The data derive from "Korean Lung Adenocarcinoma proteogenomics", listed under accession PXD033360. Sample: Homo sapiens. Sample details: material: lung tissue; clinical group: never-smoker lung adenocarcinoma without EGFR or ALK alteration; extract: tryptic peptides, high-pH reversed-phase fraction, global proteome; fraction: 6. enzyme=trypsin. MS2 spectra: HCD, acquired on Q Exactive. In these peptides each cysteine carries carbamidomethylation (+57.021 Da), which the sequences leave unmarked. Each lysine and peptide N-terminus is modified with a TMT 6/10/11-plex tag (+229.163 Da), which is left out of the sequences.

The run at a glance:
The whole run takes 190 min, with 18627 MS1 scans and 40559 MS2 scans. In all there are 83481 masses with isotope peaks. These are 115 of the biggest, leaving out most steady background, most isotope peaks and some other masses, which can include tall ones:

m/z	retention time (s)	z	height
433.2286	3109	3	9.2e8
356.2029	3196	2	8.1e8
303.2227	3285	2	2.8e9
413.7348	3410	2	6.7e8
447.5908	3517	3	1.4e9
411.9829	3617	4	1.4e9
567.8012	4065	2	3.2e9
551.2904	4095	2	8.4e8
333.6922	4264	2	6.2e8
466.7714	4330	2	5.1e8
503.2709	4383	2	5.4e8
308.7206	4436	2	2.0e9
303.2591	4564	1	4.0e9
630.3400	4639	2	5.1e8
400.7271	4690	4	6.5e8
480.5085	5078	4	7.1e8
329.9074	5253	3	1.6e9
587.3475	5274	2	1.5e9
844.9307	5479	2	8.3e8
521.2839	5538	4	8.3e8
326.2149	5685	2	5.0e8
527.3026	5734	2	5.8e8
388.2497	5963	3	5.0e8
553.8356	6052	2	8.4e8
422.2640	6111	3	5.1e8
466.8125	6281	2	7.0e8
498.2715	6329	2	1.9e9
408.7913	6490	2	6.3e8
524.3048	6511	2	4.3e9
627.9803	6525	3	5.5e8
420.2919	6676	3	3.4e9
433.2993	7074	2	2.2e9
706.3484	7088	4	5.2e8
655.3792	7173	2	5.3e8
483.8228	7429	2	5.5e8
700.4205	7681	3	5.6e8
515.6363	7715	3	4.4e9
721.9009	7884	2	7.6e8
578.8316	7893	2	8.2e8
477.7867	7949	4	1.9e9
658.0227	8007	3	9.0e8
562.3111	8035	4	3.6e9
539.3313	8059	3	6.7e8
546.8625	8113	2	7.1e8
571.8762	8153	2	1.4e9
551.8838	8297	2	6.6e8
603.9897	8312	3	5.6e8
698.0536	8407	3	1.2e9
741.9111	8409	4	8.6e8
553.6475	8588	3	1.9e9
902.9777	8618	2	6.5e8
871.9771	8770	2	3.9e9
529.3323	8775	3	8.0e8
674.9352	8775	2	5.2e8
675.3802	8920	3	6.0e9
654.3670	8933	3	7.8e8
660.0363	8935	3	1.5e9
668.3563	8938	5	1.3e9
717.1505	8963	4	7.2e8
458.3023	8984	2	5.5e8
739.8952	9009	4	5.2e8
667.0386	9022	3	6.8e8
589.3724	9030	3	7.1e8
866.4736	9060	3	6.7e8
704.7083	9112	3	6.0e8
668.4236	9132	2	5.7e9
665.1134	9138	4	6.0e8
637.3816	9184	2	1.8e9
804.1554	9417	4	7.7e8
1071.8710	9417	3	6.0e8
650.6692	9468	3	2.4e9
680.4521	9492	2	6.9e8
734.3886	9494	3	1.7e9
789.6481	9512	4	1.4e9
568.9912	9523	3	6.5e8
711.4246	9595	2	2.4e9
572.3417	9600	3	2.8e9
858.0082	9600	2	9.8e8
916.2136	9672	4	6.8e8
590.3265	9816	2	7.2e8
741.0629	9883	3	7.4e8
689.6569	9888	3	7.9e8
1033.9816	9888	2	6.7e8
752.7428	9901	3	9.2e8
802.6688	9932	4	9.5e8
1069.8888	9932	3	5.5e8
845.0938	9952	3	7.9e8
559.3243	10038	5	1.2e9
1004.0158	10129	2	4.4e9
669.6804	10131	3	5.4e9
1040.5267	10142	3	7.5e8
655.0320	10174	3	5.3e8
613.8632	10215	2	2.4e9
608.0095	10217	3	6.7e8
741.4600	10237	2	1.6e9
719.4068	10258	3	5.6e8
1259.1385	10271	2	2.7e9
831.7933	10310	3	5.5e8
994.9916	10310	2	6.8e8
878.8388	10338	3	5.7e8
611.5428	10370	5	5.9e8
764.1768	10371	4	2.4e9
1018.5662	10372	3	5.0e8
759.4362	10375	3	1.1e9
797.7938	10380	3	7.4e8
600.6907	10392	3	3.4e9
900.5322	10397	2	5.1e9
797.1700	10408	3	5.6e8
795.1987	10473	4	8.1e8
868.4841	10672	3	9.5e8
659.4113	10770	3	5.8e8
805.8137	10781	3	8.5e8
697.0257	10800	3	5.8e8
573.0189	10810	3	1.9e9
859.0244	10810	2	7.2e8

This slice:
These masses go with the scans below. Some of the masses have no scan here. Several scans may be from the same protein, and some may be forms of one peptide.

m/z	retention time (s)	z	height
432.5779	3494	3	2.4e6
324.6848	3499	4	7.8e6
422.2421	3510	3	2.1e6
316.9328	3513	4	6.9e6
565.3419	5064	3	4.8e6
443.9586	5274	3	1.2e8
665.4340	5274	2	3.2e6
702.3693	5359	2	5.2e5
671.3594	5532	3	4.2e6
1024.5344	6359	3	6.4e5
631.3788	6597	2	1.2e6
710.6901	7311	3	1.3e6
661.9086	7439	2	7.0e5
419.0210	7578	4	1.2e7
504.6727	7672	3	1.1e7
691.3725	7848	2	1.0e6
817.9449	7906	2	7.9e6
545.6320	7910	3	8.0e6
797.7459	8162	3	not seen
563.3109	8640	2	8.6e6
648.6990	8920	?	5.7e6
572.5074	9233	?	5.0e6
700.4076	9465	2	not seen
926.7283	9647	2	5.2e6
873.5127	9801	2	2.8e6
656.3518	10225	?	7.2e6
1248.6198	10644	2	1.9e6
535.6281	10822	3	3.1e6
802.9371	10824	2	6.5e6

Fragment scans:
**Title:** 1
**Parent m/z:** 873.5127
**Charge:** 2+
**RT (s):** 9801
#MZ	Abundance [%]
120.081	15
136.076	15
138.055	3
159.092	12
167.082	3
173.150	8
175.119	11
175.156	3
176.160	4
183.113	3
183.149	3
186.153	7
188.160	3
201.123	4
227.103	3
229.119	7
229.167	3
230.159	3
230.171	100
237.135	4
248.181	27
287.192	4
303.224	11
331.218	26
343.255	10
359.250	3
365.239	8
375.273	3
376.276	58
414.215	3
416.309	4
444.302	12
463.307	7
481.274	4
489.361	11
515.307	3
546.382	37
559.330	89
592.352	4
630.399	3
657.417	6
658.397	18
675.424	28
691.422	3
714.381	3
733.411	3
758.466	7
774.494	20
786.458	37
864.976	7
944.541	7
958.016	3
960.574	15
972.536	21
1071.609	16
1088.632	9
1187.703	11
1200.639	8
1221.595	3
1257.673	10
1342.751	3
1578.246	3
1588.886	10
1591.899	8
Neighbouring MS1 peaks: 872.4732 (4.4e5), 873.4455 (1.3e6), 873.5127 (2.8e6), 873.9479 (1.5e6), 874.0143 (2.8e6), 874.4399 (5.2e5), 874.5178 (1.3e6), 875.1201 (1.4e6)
Candidate peptides:
1. TLDVQWVEGLK: confident, 99%
From: Lysine-specific demethylase 2B (KDM2B, Q8NHM5)
Fragment ions: 376.28 y1, 489.36 y2, 546.38 y3, 675.42 y4, 774.49 y5, 960.57 y6, 1088.63 y7, 1187.70 y8, 331.22 b1, 444.30 b2, 559.33 b3, 658.40 b4, 786.46 b5, 972.54 b6, 1071.61 b7, 1200.64 b8, 1257.67 b9, 359.25 y1-NH3, 657.42 y4-H2O, 303.22 a1, 416.31 a2, 630.40 a4, 758.47 a5, 944.54 a6, 201.12 int LD-CO, 229.12 int LD, 414.22 int VQW, 159.09 imm W, 230.17 cleaved tag

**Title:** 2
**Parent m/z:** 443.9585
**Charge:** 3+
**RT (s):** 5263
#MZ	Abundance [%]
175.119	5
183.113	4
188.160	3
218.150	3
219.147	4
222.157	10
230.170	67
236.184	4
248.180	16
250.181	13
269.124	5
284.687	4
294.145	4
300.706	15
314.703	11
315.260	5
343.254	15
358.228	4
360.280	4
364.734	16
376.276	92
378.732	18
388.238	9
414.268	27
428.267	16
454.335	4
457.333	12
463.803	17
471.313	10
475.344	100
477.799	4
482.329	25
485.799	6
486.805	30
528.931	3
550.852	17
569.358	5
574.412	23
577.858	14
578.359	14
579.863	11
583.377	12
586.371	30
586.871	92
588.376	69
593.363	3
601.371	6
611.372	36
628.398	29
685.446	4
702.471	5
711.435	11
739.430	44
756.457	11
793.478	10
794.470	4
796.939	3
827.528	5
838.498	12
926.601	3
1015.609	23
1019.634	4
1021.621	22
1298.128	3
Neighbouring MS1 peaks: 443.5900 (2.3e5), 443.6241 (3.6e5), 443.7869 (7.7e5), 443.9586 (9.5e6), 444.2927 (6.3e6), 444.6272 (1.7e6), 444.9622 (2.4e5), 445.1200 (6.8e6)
Candidate peptides:
1. LREQVVK: confident, 99%
From: Aldo-keto reductase family 1 member B1 (AKR1B1, P15121)
Fragment ions: 376.28 y1, 475.34 y2, 574.41 y3, 702.47 y4, 343.25 b1, 250.18 b2++, 628.40 b3, 314.70 b3++, 756.46 b4, 378.73 b4++, 428.27 b5++, 477.80 b6++, 457.33 y2-H2O, 685.45 y4-NH3, 485.80 y6-NH3++, 482.33 b2-NH3, 611.37 b3-NH3, 739.43 b4-NH3, 838.50 b5-NH3, 315.26 a1, 230.17 cleaved tag

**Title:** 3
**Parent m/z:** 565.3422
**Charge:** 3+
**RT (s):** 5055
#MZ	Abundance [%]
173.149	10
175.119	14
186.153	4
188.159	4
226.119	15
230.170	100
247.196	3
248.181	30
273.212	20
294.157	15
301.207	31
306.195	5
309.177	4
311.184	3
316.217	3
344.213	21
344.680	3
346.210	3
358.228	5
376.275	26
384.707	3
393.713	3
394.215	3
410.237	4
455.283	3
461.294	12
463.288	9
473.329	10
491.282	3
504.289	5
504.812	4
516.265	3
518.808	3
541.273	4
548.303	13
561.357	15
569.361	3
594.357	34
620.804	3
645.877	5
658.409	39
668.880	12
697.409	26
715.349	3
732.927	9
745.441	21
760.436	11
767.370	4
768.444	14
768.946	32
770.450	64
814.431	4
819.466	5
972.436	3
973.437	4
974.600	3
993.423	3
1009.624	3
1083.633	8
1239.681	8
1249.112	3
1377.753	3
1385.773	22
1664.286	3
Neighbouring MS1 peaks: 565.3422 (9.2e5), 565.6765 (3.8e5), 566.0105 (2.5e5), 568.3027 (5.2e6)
Candidate peptides:
1. APGRPQLSPGQK: confident, 99%
From: Neutrophil cytosol factor 2 (NCF2, P19878)
Fragment ions: 376.28 y1, 561.36 y3, 658.41 y4, 745.44 y5, 1083.63 y8, 697.41 y11++, 301.21 b1, 455.28 b3, 306.20 b4++, 518.81 b8++, 594.36 b4-NH3, 346.21 b5-NH3++, 819.47 b6-NH3, 410.24 b6-NH3++, 273.21 a1, 311.18 int PGR, 230.17 cleaved tag

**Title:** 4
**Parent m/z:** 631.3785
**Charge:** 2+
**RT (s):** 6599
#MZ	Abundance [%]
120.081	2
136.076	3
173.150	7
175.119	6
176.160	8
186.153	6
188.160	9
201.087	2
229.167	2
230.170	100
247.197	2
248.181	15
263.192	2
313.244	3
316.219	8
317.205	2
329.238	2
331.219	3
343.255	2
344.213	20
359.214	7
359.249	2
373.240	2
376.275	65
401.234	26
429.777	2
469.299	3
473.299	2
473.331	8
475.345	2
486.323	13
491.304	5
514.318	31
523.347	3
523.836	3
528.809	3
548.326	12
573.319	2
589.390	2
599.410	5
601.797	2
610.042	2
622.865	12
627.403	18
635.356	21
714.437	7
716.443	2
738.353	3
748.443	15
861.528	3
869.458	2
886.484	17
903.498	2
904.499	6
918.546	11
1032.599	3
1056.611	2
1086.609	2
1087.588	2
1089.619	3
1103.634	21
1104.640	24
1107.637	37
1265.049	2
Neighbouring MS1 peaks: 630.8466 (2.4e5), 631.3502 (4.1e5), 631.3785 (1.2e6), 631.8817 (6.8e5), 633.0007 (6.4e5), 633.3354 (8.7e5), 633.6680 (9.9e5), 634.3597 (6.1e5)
Candidate peptides:
1. NGLLSGDK: confident, 99%
From: Epidermal growth factor receptor substrate 15-like 1 (EPS15L1, Q9UBC2)
Fragment ions: 376.28 y1, 491.30 y2, 548.33 y3, 635.36 y4, 748.44 y5, 861.53 y6, 918.55 y7, 344.21 b1, 401.23 b2, 514.32 b3, 627.40 b4, 714.44 b5, 886.48 b7, 359.25 y1-NH3, 869.46 b7-NH3, 316.22 a1, 373.24 a2, 486.32 a3, 599.41 a4, 622.87 p-NH3++, 230.17 cleaved tag

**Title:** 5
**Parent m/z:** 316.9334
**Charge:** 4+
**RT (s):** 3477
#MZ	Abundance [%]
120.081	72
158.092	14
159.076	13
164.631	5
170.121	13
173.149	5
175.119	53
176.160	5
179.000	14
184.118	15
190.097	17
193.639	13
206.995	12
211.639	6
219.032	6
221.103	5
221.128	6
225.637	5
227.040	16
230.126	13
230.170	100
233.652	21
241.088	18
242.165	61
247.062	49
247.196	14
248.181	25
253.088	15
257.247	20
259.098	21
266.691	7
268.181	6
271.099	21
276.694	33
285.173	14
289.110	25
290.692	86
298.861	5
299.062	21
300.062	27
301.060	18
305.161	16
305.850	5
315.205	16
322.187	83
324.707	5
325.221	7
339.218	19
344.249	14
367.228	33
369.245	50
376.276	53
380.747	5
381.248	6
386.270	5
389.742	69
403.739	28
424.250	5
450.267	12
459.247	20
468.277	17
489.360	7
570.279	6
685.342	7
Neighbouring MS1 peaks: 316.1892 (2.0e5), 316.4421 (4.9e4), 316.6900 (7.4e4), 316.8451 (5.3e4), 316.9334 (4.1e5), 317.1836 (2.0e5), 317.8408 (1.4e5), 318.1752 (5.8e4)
Candidate peptides:
1. RPPPEHFR: confident, 99%
From: RNA-binding protein 12B (RBM12B, Q8IXT5)
Fragment ions: 175.12 y1, 322.19 y2, 459.25 y3, 230.13 y3++, 685.34 y5, 386.27 b1, 193.64 b1++, 242.17 b2++, 290.69 b3++, 339.22 b4++, 403.74 b5++, 158.09 y1-NH3, 305.16 y2-NH3, 570.28 y4-H2O, 233.65 b2-NH3++, 120.08 imm F, 230.17 cleaved tag

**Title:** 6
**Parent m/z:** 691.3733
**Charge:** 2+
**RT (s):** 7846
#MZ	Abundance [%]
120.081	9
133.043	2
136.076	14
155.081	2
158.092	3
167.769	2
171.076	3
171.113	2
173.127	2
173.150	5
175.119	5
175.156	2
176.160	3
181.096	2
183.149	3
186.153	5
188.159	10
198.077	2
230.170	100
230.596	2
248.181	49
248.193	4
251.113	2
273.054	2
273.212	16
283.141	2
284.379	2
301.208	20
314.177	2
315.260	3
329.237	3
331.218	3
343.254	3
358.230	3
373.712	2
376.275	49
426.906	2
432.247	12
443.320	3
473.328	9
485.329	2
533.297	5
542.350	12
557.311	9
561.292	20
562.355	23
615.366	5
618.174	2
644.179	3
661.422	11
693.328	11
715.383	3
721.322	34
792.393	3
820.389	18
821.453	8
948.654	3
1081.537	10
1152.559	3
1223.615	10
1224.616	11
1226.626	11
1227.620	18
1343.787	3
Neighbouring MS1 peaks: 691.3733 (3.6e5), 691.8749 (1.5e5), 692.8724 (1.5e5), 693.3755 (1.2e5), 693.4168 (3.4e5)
Candidate peptides:
1. AMECVWK: confident, 99%
From: Neutrophil cytosol factor 2 (NCF2, P19878)
Fragment ions: 376.28 y1, 562.36 y2, 661.42 y3, 821.45 y4, 1081.54 y6, 301.21 b1, 432.25 b2, 561.29 b3, 721.32 b4, 820.39 b5, 273.21 a1, 533.30 a3, 693.33 a4, 792.39 a5, 133.04 imm C(cam), 230.17 cleaved tag

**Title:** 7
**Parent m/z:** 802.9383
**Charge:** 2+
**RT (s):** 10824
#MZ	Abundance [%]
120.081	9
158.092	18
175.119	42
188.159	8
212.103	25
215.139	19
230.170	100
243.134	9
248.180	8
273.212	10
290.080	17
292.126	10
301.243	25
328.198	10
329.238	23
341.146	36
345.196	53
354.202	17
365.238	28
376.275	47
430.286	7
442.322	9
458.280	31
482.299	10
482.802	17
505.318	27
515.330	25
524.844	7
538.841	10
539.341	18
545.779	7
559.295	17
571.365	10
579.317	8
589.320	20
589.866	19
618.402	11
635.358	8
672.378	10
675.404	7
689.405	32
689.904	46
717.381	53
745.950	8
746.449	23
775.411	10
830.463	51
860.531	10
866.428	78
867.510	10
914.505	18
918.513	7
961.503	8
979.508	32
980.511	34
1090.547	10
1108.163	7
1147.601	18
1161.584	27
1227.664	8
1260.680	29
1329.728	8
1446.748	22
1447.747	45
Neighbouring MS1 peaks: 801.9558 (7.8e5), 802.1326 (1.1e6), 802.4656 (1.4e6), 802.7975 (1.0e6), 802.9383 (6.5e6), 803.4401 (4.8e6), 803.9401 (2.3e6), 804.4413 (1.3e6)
Candidate peptides:
1. DLMQIMEAVLGR: confident, 99%
From: Villin-like protein (VILL, O15195)
Fragment ions: 175.12 y1, 515.33 y5, 775.41 y7, 1147.60 y10, 1260.68 y11, 345.20 b1, 458.28 b2, 589.32 b3, 717.38 b4, 830.46 b5, 961.50 b6, 1090.55 b7, 1161.58 b8, 158.09 y1-NH3, 328.20 y3-NH3, 430.29 a2, 230.17 cleaved tag

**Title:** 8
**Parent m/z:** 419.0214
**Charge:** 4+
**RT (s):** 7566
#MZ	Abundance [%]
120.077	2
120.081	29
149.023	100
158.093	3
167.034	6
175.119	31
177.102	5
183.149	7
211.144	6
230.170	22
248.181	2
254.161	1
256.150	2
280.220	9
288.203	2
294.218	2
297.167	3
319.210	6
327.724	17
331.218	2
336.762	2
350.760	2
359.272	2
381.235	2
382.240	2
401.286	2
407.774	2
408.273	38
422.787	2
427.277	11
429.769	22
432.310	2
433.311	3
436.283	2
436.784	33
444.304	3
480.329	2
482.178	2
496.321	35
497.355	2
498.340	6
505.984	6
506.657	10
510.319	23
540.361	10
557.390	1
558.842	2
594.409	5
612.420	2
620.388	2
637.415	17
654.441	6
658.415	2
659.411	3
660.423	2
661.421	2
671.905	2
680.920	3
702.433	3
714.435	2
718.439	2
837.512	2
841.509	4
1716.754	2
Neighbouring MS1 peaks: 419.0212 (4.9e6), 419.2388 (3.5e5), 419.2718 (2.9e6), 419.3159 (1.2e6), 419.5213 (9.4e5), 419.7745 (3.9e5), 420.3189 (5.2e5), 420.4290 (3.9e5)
Candidate peptides:
1. KLDGFPLLRR: confident, 99%
From: U2 small nuclear ribonucleoprotein A' (SNRPA1, P09661)
Fragment ions: 175.12 y1, 331.22 y2, 444.30 y3, 557.39 y4, 654.44 y5, 327.72 y5++, 429.77 y7++, 294.22 b1++, 350.76 b2++, 408.27 b3++, 436.78 b4++, 510.32 b5++, 558.84 b6++, 158.09 y1-NH3, 427.28 y3-NH3, 540.36 y4-NH3, 637.42 y5-NH3, 319.21 y5-NH3++, 841.51 y7-NH3, 183.15 int PL-CO, 211.14 int PL, 480.33 int PLLR, 120.08 imm F, 230.17 cleaved tag

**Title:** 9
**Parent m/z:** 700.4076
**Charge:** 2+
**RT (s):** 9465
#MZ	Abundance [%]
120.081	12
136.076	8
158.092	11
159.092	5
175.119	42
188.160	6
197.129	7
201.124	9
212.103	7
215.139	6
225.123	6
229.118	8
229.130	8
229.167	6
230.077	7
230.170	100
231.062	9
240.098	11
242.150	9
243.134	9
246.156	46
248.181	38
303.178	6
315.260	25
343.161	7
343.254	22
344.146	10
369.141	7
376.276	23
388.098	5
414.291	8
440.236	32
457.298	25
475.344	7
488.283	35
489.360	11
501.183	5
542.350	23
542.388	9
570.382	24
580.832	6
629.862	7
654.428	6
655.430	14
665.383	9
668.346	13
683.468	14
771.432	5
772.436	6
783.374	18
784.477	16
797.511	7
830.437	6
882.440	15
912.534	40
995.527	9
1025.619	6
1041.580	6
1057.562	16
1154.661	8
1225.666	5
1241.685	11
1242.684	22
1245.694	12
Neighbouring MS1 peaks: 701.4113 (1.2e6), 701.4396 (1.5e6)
Candidate peptides:
1. INLLNDLEAR: confident, 99%
From: Rab11 family-interacting protein 4 (RAB11FIP4, Q86YS3)
Fragment ions: 175.12 y1, 246.16 y2, 488.28 y4, 830.44 y7, 1057.56 y9, 343.25 b1, 457.30 b2, 570.38 b3, 683.47 b4, 797.51 b5, 912.53 b6, 1025.62 b7, 1154.66 b8, 158.09 y1-NH3, 229.13 y2-NH3, 315.26 a1, 542.39 a3, 343.16 int LND, 230.17 cleaved tag

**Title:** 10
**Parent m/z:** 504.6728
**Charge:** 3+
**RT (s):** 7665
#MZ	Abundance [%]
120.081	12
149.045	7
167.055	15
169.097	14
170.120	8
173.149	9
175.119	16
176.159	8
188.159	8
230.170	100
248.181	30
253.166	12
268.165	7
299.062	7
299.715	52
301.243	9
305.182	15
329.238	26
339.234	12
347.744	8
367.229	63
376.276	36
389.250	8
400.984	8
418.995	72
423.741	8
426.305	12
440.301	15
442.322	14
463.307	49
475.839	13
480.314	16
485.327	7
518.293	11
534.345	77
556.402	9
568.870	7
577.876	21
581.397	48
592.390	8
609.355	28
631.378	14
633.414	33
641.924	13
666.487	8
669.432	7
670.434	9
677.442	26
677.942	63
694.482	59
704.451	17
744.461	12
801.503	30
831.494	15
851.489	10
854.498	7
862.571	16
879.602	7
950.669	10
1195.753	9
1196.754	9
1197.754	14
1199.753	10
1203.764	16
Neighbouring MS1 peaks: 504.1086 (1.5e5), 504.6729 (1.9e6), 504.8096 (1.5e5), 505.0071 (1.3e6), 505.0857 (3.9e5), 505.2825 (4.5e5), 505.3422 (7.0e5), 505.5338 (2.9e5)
Candidate peptides:
1. VLRLPAVASK: confident, 99%
From: Phosphoribosylformylglycinamidine synthase (PFAS, O15067)
Fragment ions: 376.28 y1, 463.31 y2, 534.35 y3, 633.41 y4, 704.45 y5, 801.50 y6, 592.39 y9++, 329.24 b1, 442.32 b2, 299.72 b3++, 879.60 b6, 440.30 b6++, 568.87 b9++, 581.40 b3-NH3, 694.48 b4-NH3, 347.74 b4-NH3++, 862.57 b6-NH3, 301.24 a1, 268.17 int PAV, 230.17 cleaved tag

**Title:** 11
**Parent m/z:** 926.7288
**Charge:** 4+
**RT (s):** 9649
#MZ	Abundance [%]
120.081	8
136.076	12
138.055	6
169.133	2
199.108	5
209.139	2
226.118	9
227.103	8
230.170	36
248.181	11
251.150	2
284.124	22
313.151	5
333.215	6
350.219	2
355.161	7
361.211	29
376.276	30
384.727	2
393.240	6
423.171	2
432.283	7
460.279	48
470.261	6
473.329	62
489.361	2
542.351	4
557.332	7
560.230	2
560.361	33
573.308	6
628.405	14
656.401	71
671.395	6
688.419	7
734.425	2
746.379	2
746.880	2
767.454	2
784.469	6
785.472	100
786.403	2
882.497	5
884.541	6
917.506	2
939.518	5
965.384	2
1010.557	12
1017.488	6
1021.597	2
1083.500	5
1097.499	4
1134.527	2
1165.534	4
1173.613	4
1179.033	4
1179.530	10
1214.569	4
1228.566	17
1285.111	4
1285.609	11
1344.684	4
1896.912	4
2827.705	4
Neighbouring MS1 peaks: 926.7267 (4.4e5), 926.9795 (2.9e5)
Candidate peptides:
1. MVPVPEGAYGNFFEEHCYVILHVPQSPK at M+1: confident, 99%
From: Villin-like protein (VILL, O15195)
Fragment ions: 376.28 y1, 473.33 y2, 560.36 y3, 688.42 y4, 785.47 y5, 393.24 y5++, 884.54 y6, 1021.60 y7, 361.21 b1, 460.28 b2, 557.33 b3, 656.40 b4, 882.50 b6, 939.52 b7, 1010.56 b8, 1173.61 b9, 1344.68 b11, 1896.91 b15, 1017.49 b16++, 1097.50 b17++, 1179.03 b18++, 1228.57 b19++, 1285.11 b20++, 542.35 y3-H2O, 671.40 y4-NH3, 767.45 y5-H2O, 384.73 y5-NH3++, 333.22 a1, 432.28 a2, 628.41 a4, 199.11 int PE-CO, 226.12 int PQ, 227.10 int PE, 251.15 int LH, 284.12 int PEG, 313.15 int PQS, 350.22 int LHV, 355.16 int PEGA, 423.17 int CYV, 560.23 int HCYV, 120.08 imm F, 136.08 imm Y, 230.17 cleaved tag, 1179.53 b18++ isotope, 1285.61 b20++ isotope

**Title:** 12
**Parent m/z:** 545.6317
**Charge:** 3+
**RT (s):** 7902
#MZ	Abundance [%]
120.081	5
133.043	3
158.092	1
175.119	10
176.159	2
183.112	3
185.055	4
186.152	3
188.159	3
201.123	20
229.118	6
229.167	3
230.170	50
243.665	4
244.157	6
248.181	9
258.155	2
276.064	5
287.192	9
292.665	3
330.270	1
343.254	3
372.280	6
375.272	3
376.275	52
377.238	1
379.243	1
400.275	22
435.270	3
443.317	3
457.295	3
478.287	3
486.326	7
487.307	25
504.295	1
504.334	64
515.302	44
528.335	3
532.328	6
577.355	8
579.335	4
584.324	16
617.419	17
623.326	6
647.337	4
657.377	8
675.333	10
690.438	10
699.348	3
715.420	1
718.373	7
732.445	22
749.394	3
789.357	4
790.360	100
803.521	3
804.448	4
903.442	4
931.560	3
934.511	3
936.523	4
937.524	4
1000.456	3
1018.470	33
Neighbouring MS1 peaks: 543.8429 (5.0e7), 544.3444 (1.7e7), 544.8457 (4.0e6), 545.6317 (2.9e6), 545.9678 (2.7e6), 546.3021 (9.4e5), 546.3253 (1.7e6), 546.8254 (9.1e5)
Candidate peptides:
1. GLDCDIDIQK: confident, 99%
From: Tyrosine-protein phosphatase non-receptor type 6 (PTPN6, P29350)
Fragment ions: 376.28 y1, 504.33 y2, 617.42 y3, 732.45 y4, 287.19 b1, 400.28 b2, 515.30 b3, 675.33 b4, 790.36 b5, 903.44 b6, 1018.47 b7, 486.33 y2-H2O, 244.16 y2-NH3++, 715.42 y4-NH3, 1000.46 b7-H2O, 372.28 a2, 487.31 a3, 647.34 a4, 201.12 int LD-CO, 229.12 int LD, 276.06 int DC, 133.04 imm C(cam), 230.17 cleaved tag

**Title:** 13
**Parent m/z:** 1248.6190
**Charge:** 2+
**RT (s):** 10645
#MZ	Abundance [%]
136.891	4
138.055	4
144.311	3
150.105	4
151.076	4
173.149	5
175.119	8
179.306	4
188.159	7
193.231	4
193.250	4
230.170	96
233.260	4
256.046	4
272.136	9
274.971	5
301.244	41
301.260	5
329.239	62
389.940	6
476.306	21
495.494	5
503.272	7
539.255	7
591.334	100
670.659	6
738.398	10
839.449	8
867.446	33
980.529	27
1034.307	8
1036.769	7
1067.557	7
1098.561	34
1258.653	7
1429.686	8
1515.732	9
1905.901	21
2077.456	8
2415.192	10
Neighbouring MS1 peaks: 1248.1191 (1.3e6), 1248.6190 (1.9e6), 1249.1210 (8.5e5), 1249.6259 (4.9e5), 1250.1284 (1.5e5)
Candidate peptides:
1. VFDFELSSQDMTTLLSYNR at M+1: probable, 90%
2. VFDFELSSQ[Deamidated]DMTTLLSYNR: unlikely, 5%
From: Aldo-keto reductase family 1 member B1 (AKR1B1, P15121)
Fragment ions (first sequence): 175.12 y1, 539.26 y4, 1098.56 y9, 329.24 b1, 476.31 b2, 591.33 b3, 738.40 b4, 867.45 b5, 980.53 b6, 1067.56 b7, 272.14 y2-NH3, 301.24 a1, 839.45 a5, 230.17 cleaved tag

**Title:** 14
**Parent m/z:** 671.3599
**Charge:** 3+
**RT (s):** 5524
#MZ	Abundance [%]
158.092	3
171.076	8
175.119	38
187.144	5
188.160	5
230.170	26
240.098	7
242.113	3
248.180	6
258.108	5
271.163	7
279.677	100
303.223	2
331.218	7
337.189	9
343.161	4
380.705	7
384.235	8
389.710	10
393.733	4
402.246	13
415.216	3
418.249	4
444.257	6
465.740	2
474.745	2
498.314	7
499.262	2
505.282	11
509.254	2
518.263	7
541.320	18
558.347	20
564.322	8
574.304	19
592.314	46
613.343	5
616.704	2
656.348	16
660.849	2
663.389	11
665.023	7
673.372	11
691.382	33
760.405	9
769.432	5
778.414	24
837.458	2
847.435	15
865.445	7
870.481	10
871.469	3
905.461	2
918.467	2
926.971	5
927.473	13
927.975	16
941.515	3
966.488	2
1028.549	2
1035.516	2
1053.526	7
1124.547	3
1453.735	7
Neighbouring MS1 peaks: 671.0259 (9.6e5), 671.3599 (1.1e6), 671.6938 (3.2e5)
Candidate peptides:
1. TSSSVSSTSATIN[Deamidated]GGLRR at M+1: probable, 90%
From: Villin-like protein (VILL, O15195)
Fragment ions: 175.12 y1, 558.35 y5, 279.68 y5++, 673.37 y6, 337.19 y6++, 393.73 y7++, 444.26 y8++, 660.85 y13++, 331.22 b1, 418.25 b2, 505.28 b3, 592.31 b4, 691.38 b5, 778.41 b6, 865.45 b7, 966.49 b8, 1053.53 b9, 158.09 y1-NH3, 541.32 y5-NH3, 271.16 y5-NH3++, 656.35 y6-NH3, 769.43 y7-NH3, 870.48 y8-NH3, 941.52 y9-NH3, 1028.55 y10-NH3, 574.30 b4-H2O, 760.41 b6-H2O, 847.44 b7-H2O, 1035.52 b9-H2O, 303.22 a1, 564.32 a4, 663.39 a5, 665.02 p-H2O+++, 343.16 int IN[Deamidated]GG, 384.24 int GGLR, 230.17 cleaved tag

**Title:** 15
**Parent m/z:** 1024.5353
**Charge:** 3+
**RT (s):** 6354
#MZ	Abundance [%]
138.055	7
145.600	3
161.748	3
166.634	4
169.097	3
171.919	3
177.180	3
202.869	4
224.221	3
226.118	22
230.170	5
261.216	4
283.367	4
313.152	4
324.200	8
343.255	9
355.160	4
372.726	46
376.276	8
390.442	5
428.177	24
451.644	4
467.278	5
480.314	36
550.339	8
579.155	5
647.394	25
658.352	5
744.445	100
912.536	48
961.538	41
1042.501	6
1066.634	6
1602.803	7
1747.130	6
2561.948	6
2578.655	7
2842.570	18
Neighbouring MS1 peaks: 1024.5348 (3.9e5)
Candidate peptides:
1. IHPQQQPQEESSPQSDIPAPPSSK at M+1: probable, 90%
From: Neutrophil cytosol factor 2 (NCF2, P19878)
Fragment ions: 376.28 y1, 550.34 y3, 647.39 y4, 324.20 y4++, 744.45 y5, 372.73 y5++, 912.54 y7, 343.26 b1, 480.31 b2, 961.54 b6, 658.35 b9++, 169.10 int PA, 226.12 int PQ, 313.15 int SPQ, 355.16 int PQE, 428.18 int PQSD, 230.17 cleaved tag

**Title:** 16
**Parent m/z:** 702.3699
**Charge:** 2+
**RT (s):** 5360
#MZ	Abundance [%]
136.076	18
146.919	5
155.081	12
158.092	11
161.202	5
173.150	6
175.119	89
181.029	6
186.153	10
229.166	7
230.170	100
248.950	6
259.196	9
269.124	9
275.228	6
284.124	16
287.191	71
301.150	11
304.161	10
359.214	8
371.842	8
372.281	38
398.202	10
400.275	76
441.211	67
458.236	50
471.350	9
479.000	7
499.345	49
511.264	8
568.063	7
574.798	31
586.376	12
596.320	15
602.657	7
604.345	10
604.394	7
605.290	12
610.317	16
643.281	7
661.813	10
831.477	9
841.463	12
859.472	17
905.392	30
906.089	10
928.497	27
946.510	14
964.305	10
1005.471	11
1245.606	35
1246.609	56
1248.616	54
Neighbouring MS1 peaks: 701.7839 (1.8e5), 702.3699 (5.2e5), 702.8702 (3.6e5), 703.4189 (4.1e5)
Candidate peptides:
1. GLVSDGTSPGER: confident, 99%
From: SH2B adapter protein 1 (SH2B1, Q9NRF2)
Fragment ions: 175.12 y1, 304.16 y2, 458.24 y4, 905.39 y9, 287.19 b1, 400.28 b2, 499.35 b3, 586.38 b4, 859.47 b7, 946.51 b8, 158.09 y1-NH3, 441.21 y4-NH3, 841.46 b7-H2O, 928.50 b8-H2O, 259.20 a1, 372.28 a2, 471.35 a3, 831.48 a7, 155.08 int PG, 284.12 int PGE, 230.17 cleaved tag

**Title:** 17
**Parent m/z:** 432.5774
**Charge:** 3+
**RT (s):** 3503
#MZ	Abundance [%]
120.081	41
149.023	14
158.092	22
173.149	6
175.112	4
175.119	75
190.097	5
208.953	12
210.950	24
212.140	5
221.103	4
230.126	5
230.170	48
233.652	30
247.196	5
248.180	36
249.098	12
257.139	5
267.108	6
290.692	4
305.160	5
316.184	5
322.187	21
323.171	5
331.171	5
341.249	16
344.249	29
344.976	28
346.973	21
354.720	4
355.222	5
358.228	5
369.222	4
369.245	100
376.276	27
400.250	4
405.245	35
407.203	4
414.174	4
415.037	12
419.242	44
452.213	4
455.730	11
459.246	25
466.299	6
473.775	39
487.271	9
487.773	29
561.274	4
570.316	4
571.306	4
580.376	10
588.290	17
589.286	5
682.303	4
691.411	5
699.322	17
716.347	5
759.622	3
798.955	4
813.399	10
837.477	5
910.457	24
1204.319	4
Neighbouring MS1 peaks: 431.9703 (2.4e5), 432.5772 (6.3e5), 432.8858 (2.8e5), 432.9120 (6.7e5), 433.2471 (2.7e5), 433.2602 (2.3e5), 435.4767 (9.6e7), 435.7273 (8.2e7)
Candidate peptides:
1. RPPQEHFR: confident, 99%
From: RNA-binding protein 12B (RBM12B, Q8IXT5)
Fragment ions: 175.12 y1, 322.19 y2, 459.25 y3, 230.13 y3++, 588.29 y4, 716.35 y5, 813.40 y6, 407.20 y6++, 910.46 y7, 455.73 y7++, 580.38 b3, 290.69 b3++, 354.72 b4++, 837.48 b5, 419.24 b5++, 487.77 b6++, 158.09 y1-NH3, 305.16 y2-NH3, 699.32 y5-NH3, 466.30 b2-NH3, 233.65 b2-NH3++, 691.41 b4-NH3, 249.10 int EH-H2O, 267.11 int EH, 323.17 int PPQ, 414.17 int EHF, 452.21 int PPQE, 120.08 imm F, 230.17 cleaved tag

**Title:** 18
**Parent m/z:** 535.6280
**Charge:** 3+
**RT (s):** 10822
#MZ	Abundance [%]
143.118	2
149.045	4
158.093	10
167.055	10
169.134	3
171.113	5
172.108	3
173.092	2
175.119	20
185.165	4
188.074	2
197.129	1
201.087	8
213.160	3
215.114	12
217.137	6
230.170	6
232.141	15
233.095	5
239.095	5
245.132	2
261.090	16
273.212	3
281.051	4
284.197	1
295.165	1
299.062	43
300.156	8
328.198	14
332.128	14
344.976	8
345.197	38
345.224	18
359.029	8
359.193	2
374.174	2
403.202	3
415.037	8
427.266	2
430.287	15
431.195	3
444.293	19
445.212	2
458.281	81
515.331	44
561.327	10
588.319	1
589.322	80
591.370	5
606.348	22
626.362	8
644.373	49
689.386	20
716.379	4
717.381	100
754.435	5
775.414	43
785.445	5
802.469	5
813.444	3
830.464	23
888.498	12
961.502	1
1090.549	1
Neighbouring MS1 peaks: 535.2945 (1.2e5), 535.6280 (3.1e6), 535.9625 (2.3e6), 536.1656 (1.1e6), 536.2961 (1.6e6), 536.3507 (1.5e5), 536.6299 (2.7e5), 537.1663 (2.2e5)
The same neutral mass as scan 7, at another charge and at about the same time. Shared peaks include scan 7's b3, b4, b5, b6, b7, y1, y5 and y7.
Candidate peptides:
1. DLMQIMEAVLGR: confident, 99%
From: Villin-like protein (VILL, O15195)
Fragment ions: 175.12 y1, 232.14 y2, 345.22 y3, 444.29 y4, 515.33 y5, 644.37 y6, 775.41 y7, 888.50 y8, 345.20 b1, 458.28 b2, 589.32 b3, 717.38 b4, 830.46 b5, 961.50 b6, 1090.55 b7, 158.09 y1-NH3, 215.11 y2-NH3, 328.20 y3-NH3, 427.27 y4-NH3, 626.36 y6-H2O, 813.44 b5-NH3, 430.29 a2, 561.33 a3, 689.39 a4, 802.47 a5, 143.12 int AV-CO, 171.11 int AV, 173.09 int EA-CO, 185.17 int VL-CO, 201.09 int EA, 213.16 int VL, 217.14 int LM-CO, 233.10 int ME-CO, 245.13 int LM, 261.09 int ME, 284.20 int AVL, 300.16 int EAV, 332.13 int MEA, 374.17 int IME, 431.20 int MEAV, 445.21 int IMEA, 230.17 cleaved tag

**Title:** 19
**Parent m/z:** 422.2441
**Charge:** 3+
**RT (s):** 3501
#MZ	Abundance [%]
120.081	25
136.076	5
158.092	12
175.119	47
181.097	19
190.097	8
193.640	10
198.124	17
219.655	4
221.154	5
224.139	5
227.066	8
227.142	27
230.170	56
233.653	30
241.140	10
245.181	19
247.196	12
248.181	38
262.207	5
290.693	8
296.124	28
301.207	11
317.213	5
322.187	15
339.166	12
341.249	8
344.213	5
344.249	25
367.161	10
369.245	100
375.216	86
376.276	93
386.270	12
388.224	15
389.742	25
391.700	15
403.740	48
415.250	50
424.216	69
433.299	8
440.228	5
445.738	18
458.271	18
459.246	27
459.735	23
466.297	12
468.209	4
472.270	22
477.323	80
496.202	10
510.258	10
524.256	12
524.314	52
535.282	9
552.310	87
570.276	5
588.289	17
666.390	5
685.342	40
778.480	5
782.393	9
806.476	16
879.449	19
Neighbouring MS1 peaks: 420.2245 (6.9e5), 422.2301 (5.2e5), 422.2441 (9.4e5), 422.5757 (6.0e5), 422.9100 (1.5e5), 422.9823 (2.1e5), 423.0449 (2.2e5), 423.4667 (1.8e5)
Same neutral mass as scan 5, at another charge and at about the same time. The peaks in common include that scan's b1, b1++, b3++, b5++, y1, y2, y3 and y5.
Candidate peptides:
1. RPPPEHFR: probable, 90%
From: RNA-binding protein 12B (RBM12B, Q8IXT5)
Fragment ions: 175.12 y1, 322.19 y2, 459.25 y3, 588.29 y4, 685.34 y5, 782.39 y6, 391.70 y6++, 879.45 y7, 440.23 y7++, 386.27 b1, 193.64 b1++, 290.69 b3++, 806.48 b5, 403.74 b5++, 472.27 b6++, 158.09 y1-NH3, 570.28 y4-H2O, 466.30 b2-NH3, 233.65 b2-NH3++, 778.48 a5, 120.08 imm F, 230.17 cleaved tag

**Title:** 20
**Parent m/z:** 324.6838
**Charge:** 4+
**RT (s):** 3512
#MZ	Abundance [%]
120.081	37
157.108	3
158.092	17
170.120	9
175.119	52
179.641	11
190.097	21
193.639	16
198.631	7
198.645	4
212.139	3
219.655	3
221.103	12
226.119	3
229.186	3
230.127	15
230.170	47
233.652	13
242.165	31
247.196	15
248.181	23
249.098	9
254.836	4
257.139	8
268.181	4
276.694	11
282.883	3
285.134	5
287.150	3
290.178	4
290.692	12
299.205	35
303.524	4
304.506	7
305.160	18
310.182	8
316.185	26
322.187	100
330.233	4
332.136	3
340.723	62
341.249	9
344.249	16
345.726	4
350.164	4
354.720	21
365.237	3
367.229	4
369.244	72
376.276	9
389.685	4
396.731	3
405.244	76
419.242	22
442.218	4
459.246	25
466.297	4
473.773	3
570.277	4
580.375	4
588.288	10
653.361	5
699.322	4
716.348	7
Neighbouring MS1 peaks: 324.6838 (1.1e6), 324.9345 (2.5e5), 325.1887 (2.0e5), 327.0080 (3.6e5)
The same neutral mass as scan 17, in a different charge state and at about the same time. The peaks in common include scan 17's b4++, b5++, y1, y2, y3, y3++, y4 and y5.
Candidate peptides:
1. RPPQEHFR: confident, 99%
From: RNA-binding protein 12B (RBM12B, Q8IXT5)
Fragment ions: 175.12 y1, 322.19 y2, 459.25 y3, 230.13 y3++, 588.29 y4, 716.35 y5, 193.64 b1++, 242.17 b2++, 580.38 b3, 290.69 b3++, 354.72 b4++, 419.24 b5++, 157.11 y1-H2O, 158.09 y1-NH3, 305.16 y2-NH3, 442.22 y3-NH3, 570.28 y4-H2O, 699.32 y5-NH3, 350.16 y5-NH3++, 466.30 b2-NH3, 233.65 b2-NH3++, 226.12 int PQ, 257.14 int HF-CO, 285.13 int HF, 120.08 imm F, 230.17 cleaved tag

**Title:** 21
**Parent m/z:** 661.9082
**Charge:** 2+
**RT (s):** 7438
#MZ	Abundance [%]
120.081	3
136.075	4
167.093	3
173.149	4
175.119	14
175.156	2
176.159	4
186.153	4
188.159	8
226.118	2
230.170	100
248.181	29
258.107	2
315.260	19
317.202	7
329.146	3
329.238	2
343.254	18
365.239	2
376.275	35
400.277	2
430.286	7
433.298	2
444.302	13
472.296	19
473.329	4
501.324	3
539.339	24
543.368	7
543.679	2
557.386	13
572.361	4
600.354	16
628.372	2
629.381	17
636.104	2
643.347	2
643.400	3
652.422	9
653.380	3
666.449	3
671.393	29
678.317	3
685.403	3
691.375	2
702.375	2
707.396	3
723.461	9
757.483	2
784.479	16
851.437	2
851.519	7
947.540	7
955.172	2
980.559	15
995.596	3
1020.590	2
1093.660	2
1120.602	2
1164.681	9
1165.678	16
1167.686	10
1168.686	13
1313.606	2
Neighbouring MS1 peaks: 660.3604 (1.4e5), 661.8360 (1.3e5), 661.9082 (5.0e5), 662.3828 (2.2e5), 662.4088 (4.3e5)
Candidate peptides:
1. IEQAIYK: confident, 99%
From: Schlafen family member 11 (SLFN11, Q7Z7L1)
Fragment ions: 376.28 y1, 539.34 y2, 652.42 y3, 723.46 y4, 851.52 y5, 980.56 y6, 343.25 b1, 472.30 b2, 600.35 b3, 671.39 b4, 784.48 b5, 947.54 b6, 653.38 b4-H2O, 315.26 a1, 444.30 a2, 572.36 a3, 643.40 a4, 258.11 int EQ, 329.15 int EQA, 136.08 imm Y, 230.17 cleaved tag

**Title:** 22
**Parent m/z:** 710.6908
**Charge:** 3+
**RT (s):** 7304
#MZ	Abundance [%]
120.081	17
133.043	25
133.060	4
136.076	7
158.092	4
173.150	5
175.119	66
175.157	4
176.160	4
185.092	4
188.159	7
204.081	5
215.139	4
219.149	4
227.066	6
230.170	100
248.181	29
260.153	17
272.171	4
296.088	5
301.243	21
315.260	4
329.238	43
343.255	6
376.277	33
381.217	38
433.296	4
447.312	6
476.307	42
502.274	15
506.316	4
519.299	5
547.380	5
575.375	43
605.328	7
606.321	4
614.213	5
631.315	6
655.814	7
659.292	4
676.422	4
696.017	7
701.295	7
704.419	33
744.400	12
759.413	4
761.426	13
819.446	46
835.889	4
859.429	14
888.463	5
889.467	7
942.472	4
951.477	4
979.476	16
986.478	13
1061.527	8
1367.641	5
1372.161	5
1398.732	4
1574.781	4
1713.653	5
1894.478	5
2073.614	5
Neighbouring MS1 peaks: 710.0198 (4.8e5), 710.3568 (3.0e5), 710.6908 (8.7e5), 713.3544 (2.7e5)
Candidate peptides:
1. VFVEDCATTDLESTRR at M+2: confident, 99%
From: Neutrophil cytosol factor 2 (NCF2, P19878)
Fragment ions: 175.12 y1, 519.30 y4, 260.15 y4++, 761.43 y6, 381.22 y6++, 329.24 b1, 476.31 b2, 575.38 b3, 704.42 b4, 819.45 b5, 979.48 b6, 1367.64 b10, 158.09 y1-NH3, 502.27 y4-NH3, 631.32 y5-NH3, 744.40 y6-NH3, 859.43 y7-NH3, 1061.53 y9-NH3, 301.24 a1, 547.38 a3, 676.42 a4, 951.48 a6, 120.08 imm F, 133.04 imm C(cam), 230.17 cleaved tag

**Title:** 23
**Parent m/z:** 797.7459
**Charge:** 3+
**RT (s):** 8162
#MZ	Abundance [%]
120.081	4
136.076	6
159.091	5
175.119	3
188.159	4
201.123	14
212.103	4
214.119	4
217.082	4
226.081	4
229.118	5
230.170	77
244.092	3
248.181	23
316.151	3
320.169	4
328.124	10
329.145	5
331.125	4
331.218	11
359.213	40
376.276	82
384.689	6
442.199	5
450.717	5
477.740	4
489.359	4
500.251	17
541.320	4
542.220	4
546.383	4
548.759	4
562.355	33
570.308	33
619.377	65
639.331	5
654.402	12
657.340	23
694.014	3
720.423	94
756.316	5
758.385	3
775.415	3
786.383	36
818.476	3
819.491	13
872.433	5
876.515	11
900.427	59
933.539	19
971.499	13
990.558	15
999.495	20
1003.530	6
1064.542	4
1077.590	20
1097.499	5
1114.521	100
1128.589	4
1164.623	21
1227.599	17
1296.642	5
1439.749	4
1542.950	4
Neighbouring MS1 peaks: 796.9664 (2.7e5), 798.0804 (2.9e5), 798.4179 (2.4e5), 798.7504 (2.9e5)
Candidate peptides:
1. EPNSENVDISSGGGVTGWK: confident, 99%
From: Ras-related protein Rab-10 (RAB10, P61026)
Fragment ions: 376.28 y1, 562.36 y2, 619.38 y3, 720.42 y4, 819.49 y5, 876.52 y6, 933.54 y7, 990.56 y8, 1077.59 y9, 1164.62 y10, 359.21 b1, 570.31 b3, 657.34 b4, 786.38 b5, 900.43 b6, 999.50 b7, 1114.52 b8, 1227.60 b9, 639.33 b4-H2O, 1097.50 b8-NH3, 331.22 a1, 758.39 a5, 872.43 a6, 971.50 a7, 201.12 int IS, 212.10 int PN, 214.12 int NV, 217.08 int SE, 226.08 int EN-H2O, 229.12 int DI, 244.09 int EN, 316.15 int DIS, 329.15 int NVD, 331.13 int NSE, 542.22 int PNSEN, 159.09 imm W, 230.17 cleaved tag

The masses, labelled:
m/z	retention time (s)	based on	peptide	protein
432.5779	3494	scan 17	RPPQEHFR	RBM12B
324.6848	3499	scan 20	RPPQEHFR	RBM12B
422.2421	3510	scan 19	RPPPEHFR	RBM12B
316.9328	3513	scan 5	RPPPEHFR	RBM12B
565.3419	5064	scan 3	APGRPQLSPGQK	NCF2
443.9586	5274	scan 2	LREQVVK	AKR1B1
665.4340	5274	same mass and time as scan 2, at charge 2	LREQVVK	AKR1B1
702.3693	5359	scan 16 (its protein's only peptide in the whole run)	GLVSDGTSPGER	SH2B1 (rests on one peptide)
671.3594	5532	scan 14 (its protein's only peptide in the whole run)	TSSSVSSTSATIN[Deamidated]GGLRR at M+1	VILL (rests on one peptide)
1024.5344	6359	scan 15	IHPQQQPQEESSPQSDIPAPPSSK at M+1	NCF2
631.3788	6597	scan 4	NGLLSGDK	EPS15L1
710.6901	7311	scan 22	VFVEDCATTDLESTRR at M+2	NCF2
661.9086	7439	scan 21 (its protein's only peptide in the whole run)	IEQAIYK	SLFN11 (rests on one peptide)
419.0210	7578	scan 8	KLDGFPLLRR	SNRPA1
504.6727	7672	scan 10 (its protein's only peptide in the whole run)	VLRLPAVASK	PFAS (rests on one peptide)
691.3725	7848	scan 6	AMECVWK	NCF2
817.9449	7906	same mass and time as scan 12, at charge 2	GLDCDIDIQK	PTPN6
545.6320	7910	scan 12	GLDCDIDIQK	PTPN6
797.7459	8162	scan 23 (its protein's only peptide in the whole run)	EPNSENVDISSGGGVTGWK	RAB10 (rests on one peptide)
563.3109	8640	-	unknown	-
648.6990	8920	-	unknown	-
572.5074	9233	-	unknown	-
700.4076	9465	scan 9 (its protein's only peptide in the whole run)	INLLNDLEAR	RAB11FIP4 (rests on one peptide)
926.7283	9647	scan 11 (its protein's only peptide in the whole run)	MVPVPEGAYGNFFEEHCYVILHVPQSPK at M+1	VILL (rests on one peptide)
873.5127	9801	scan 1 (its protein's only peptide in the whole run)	TLDVQWVEGLK	KDM2B (rests on one peptide)
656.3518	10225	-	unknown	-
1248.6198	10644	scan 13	VFDFELSSQDMTTLLSYNR at M+1	AKR1B1
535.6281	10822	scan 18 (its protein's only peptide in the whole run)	DLMQIMEAVLGR	VILL (rests on one peptide)
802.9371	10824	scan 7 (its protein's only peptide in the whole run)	DLMQIMEAVLGR	VILL (rests on one peptide)

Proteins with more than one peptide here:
- Scans 2 and 13: 2 peptides of Aldo-keto reductase family 1 member B1 (AKR1B1, P15121). These scans cover residues 63-69 and 276-294 of its 316 residues.
- Scans 3, 6, 15 and 22: 4 peptides of Neutrophil cytosol factor 2 (NCF2, P19878). These scans cover residues 162-168, 301-336 and 509-524 of its 526 residues.
- Scans 5, 17, 19 and 20: 2 peptides of RNA-binding protein 12B (RBM12B, Q8IXT5). These scans cover residues 725-740 of its 1001 residues.
- Scans 7, 11, 14 and 18: 3 peptides of Villin-like protein (VILL, O15195). These scans cover residues 24-51, 218-229 and 781-798 of its 856 residues.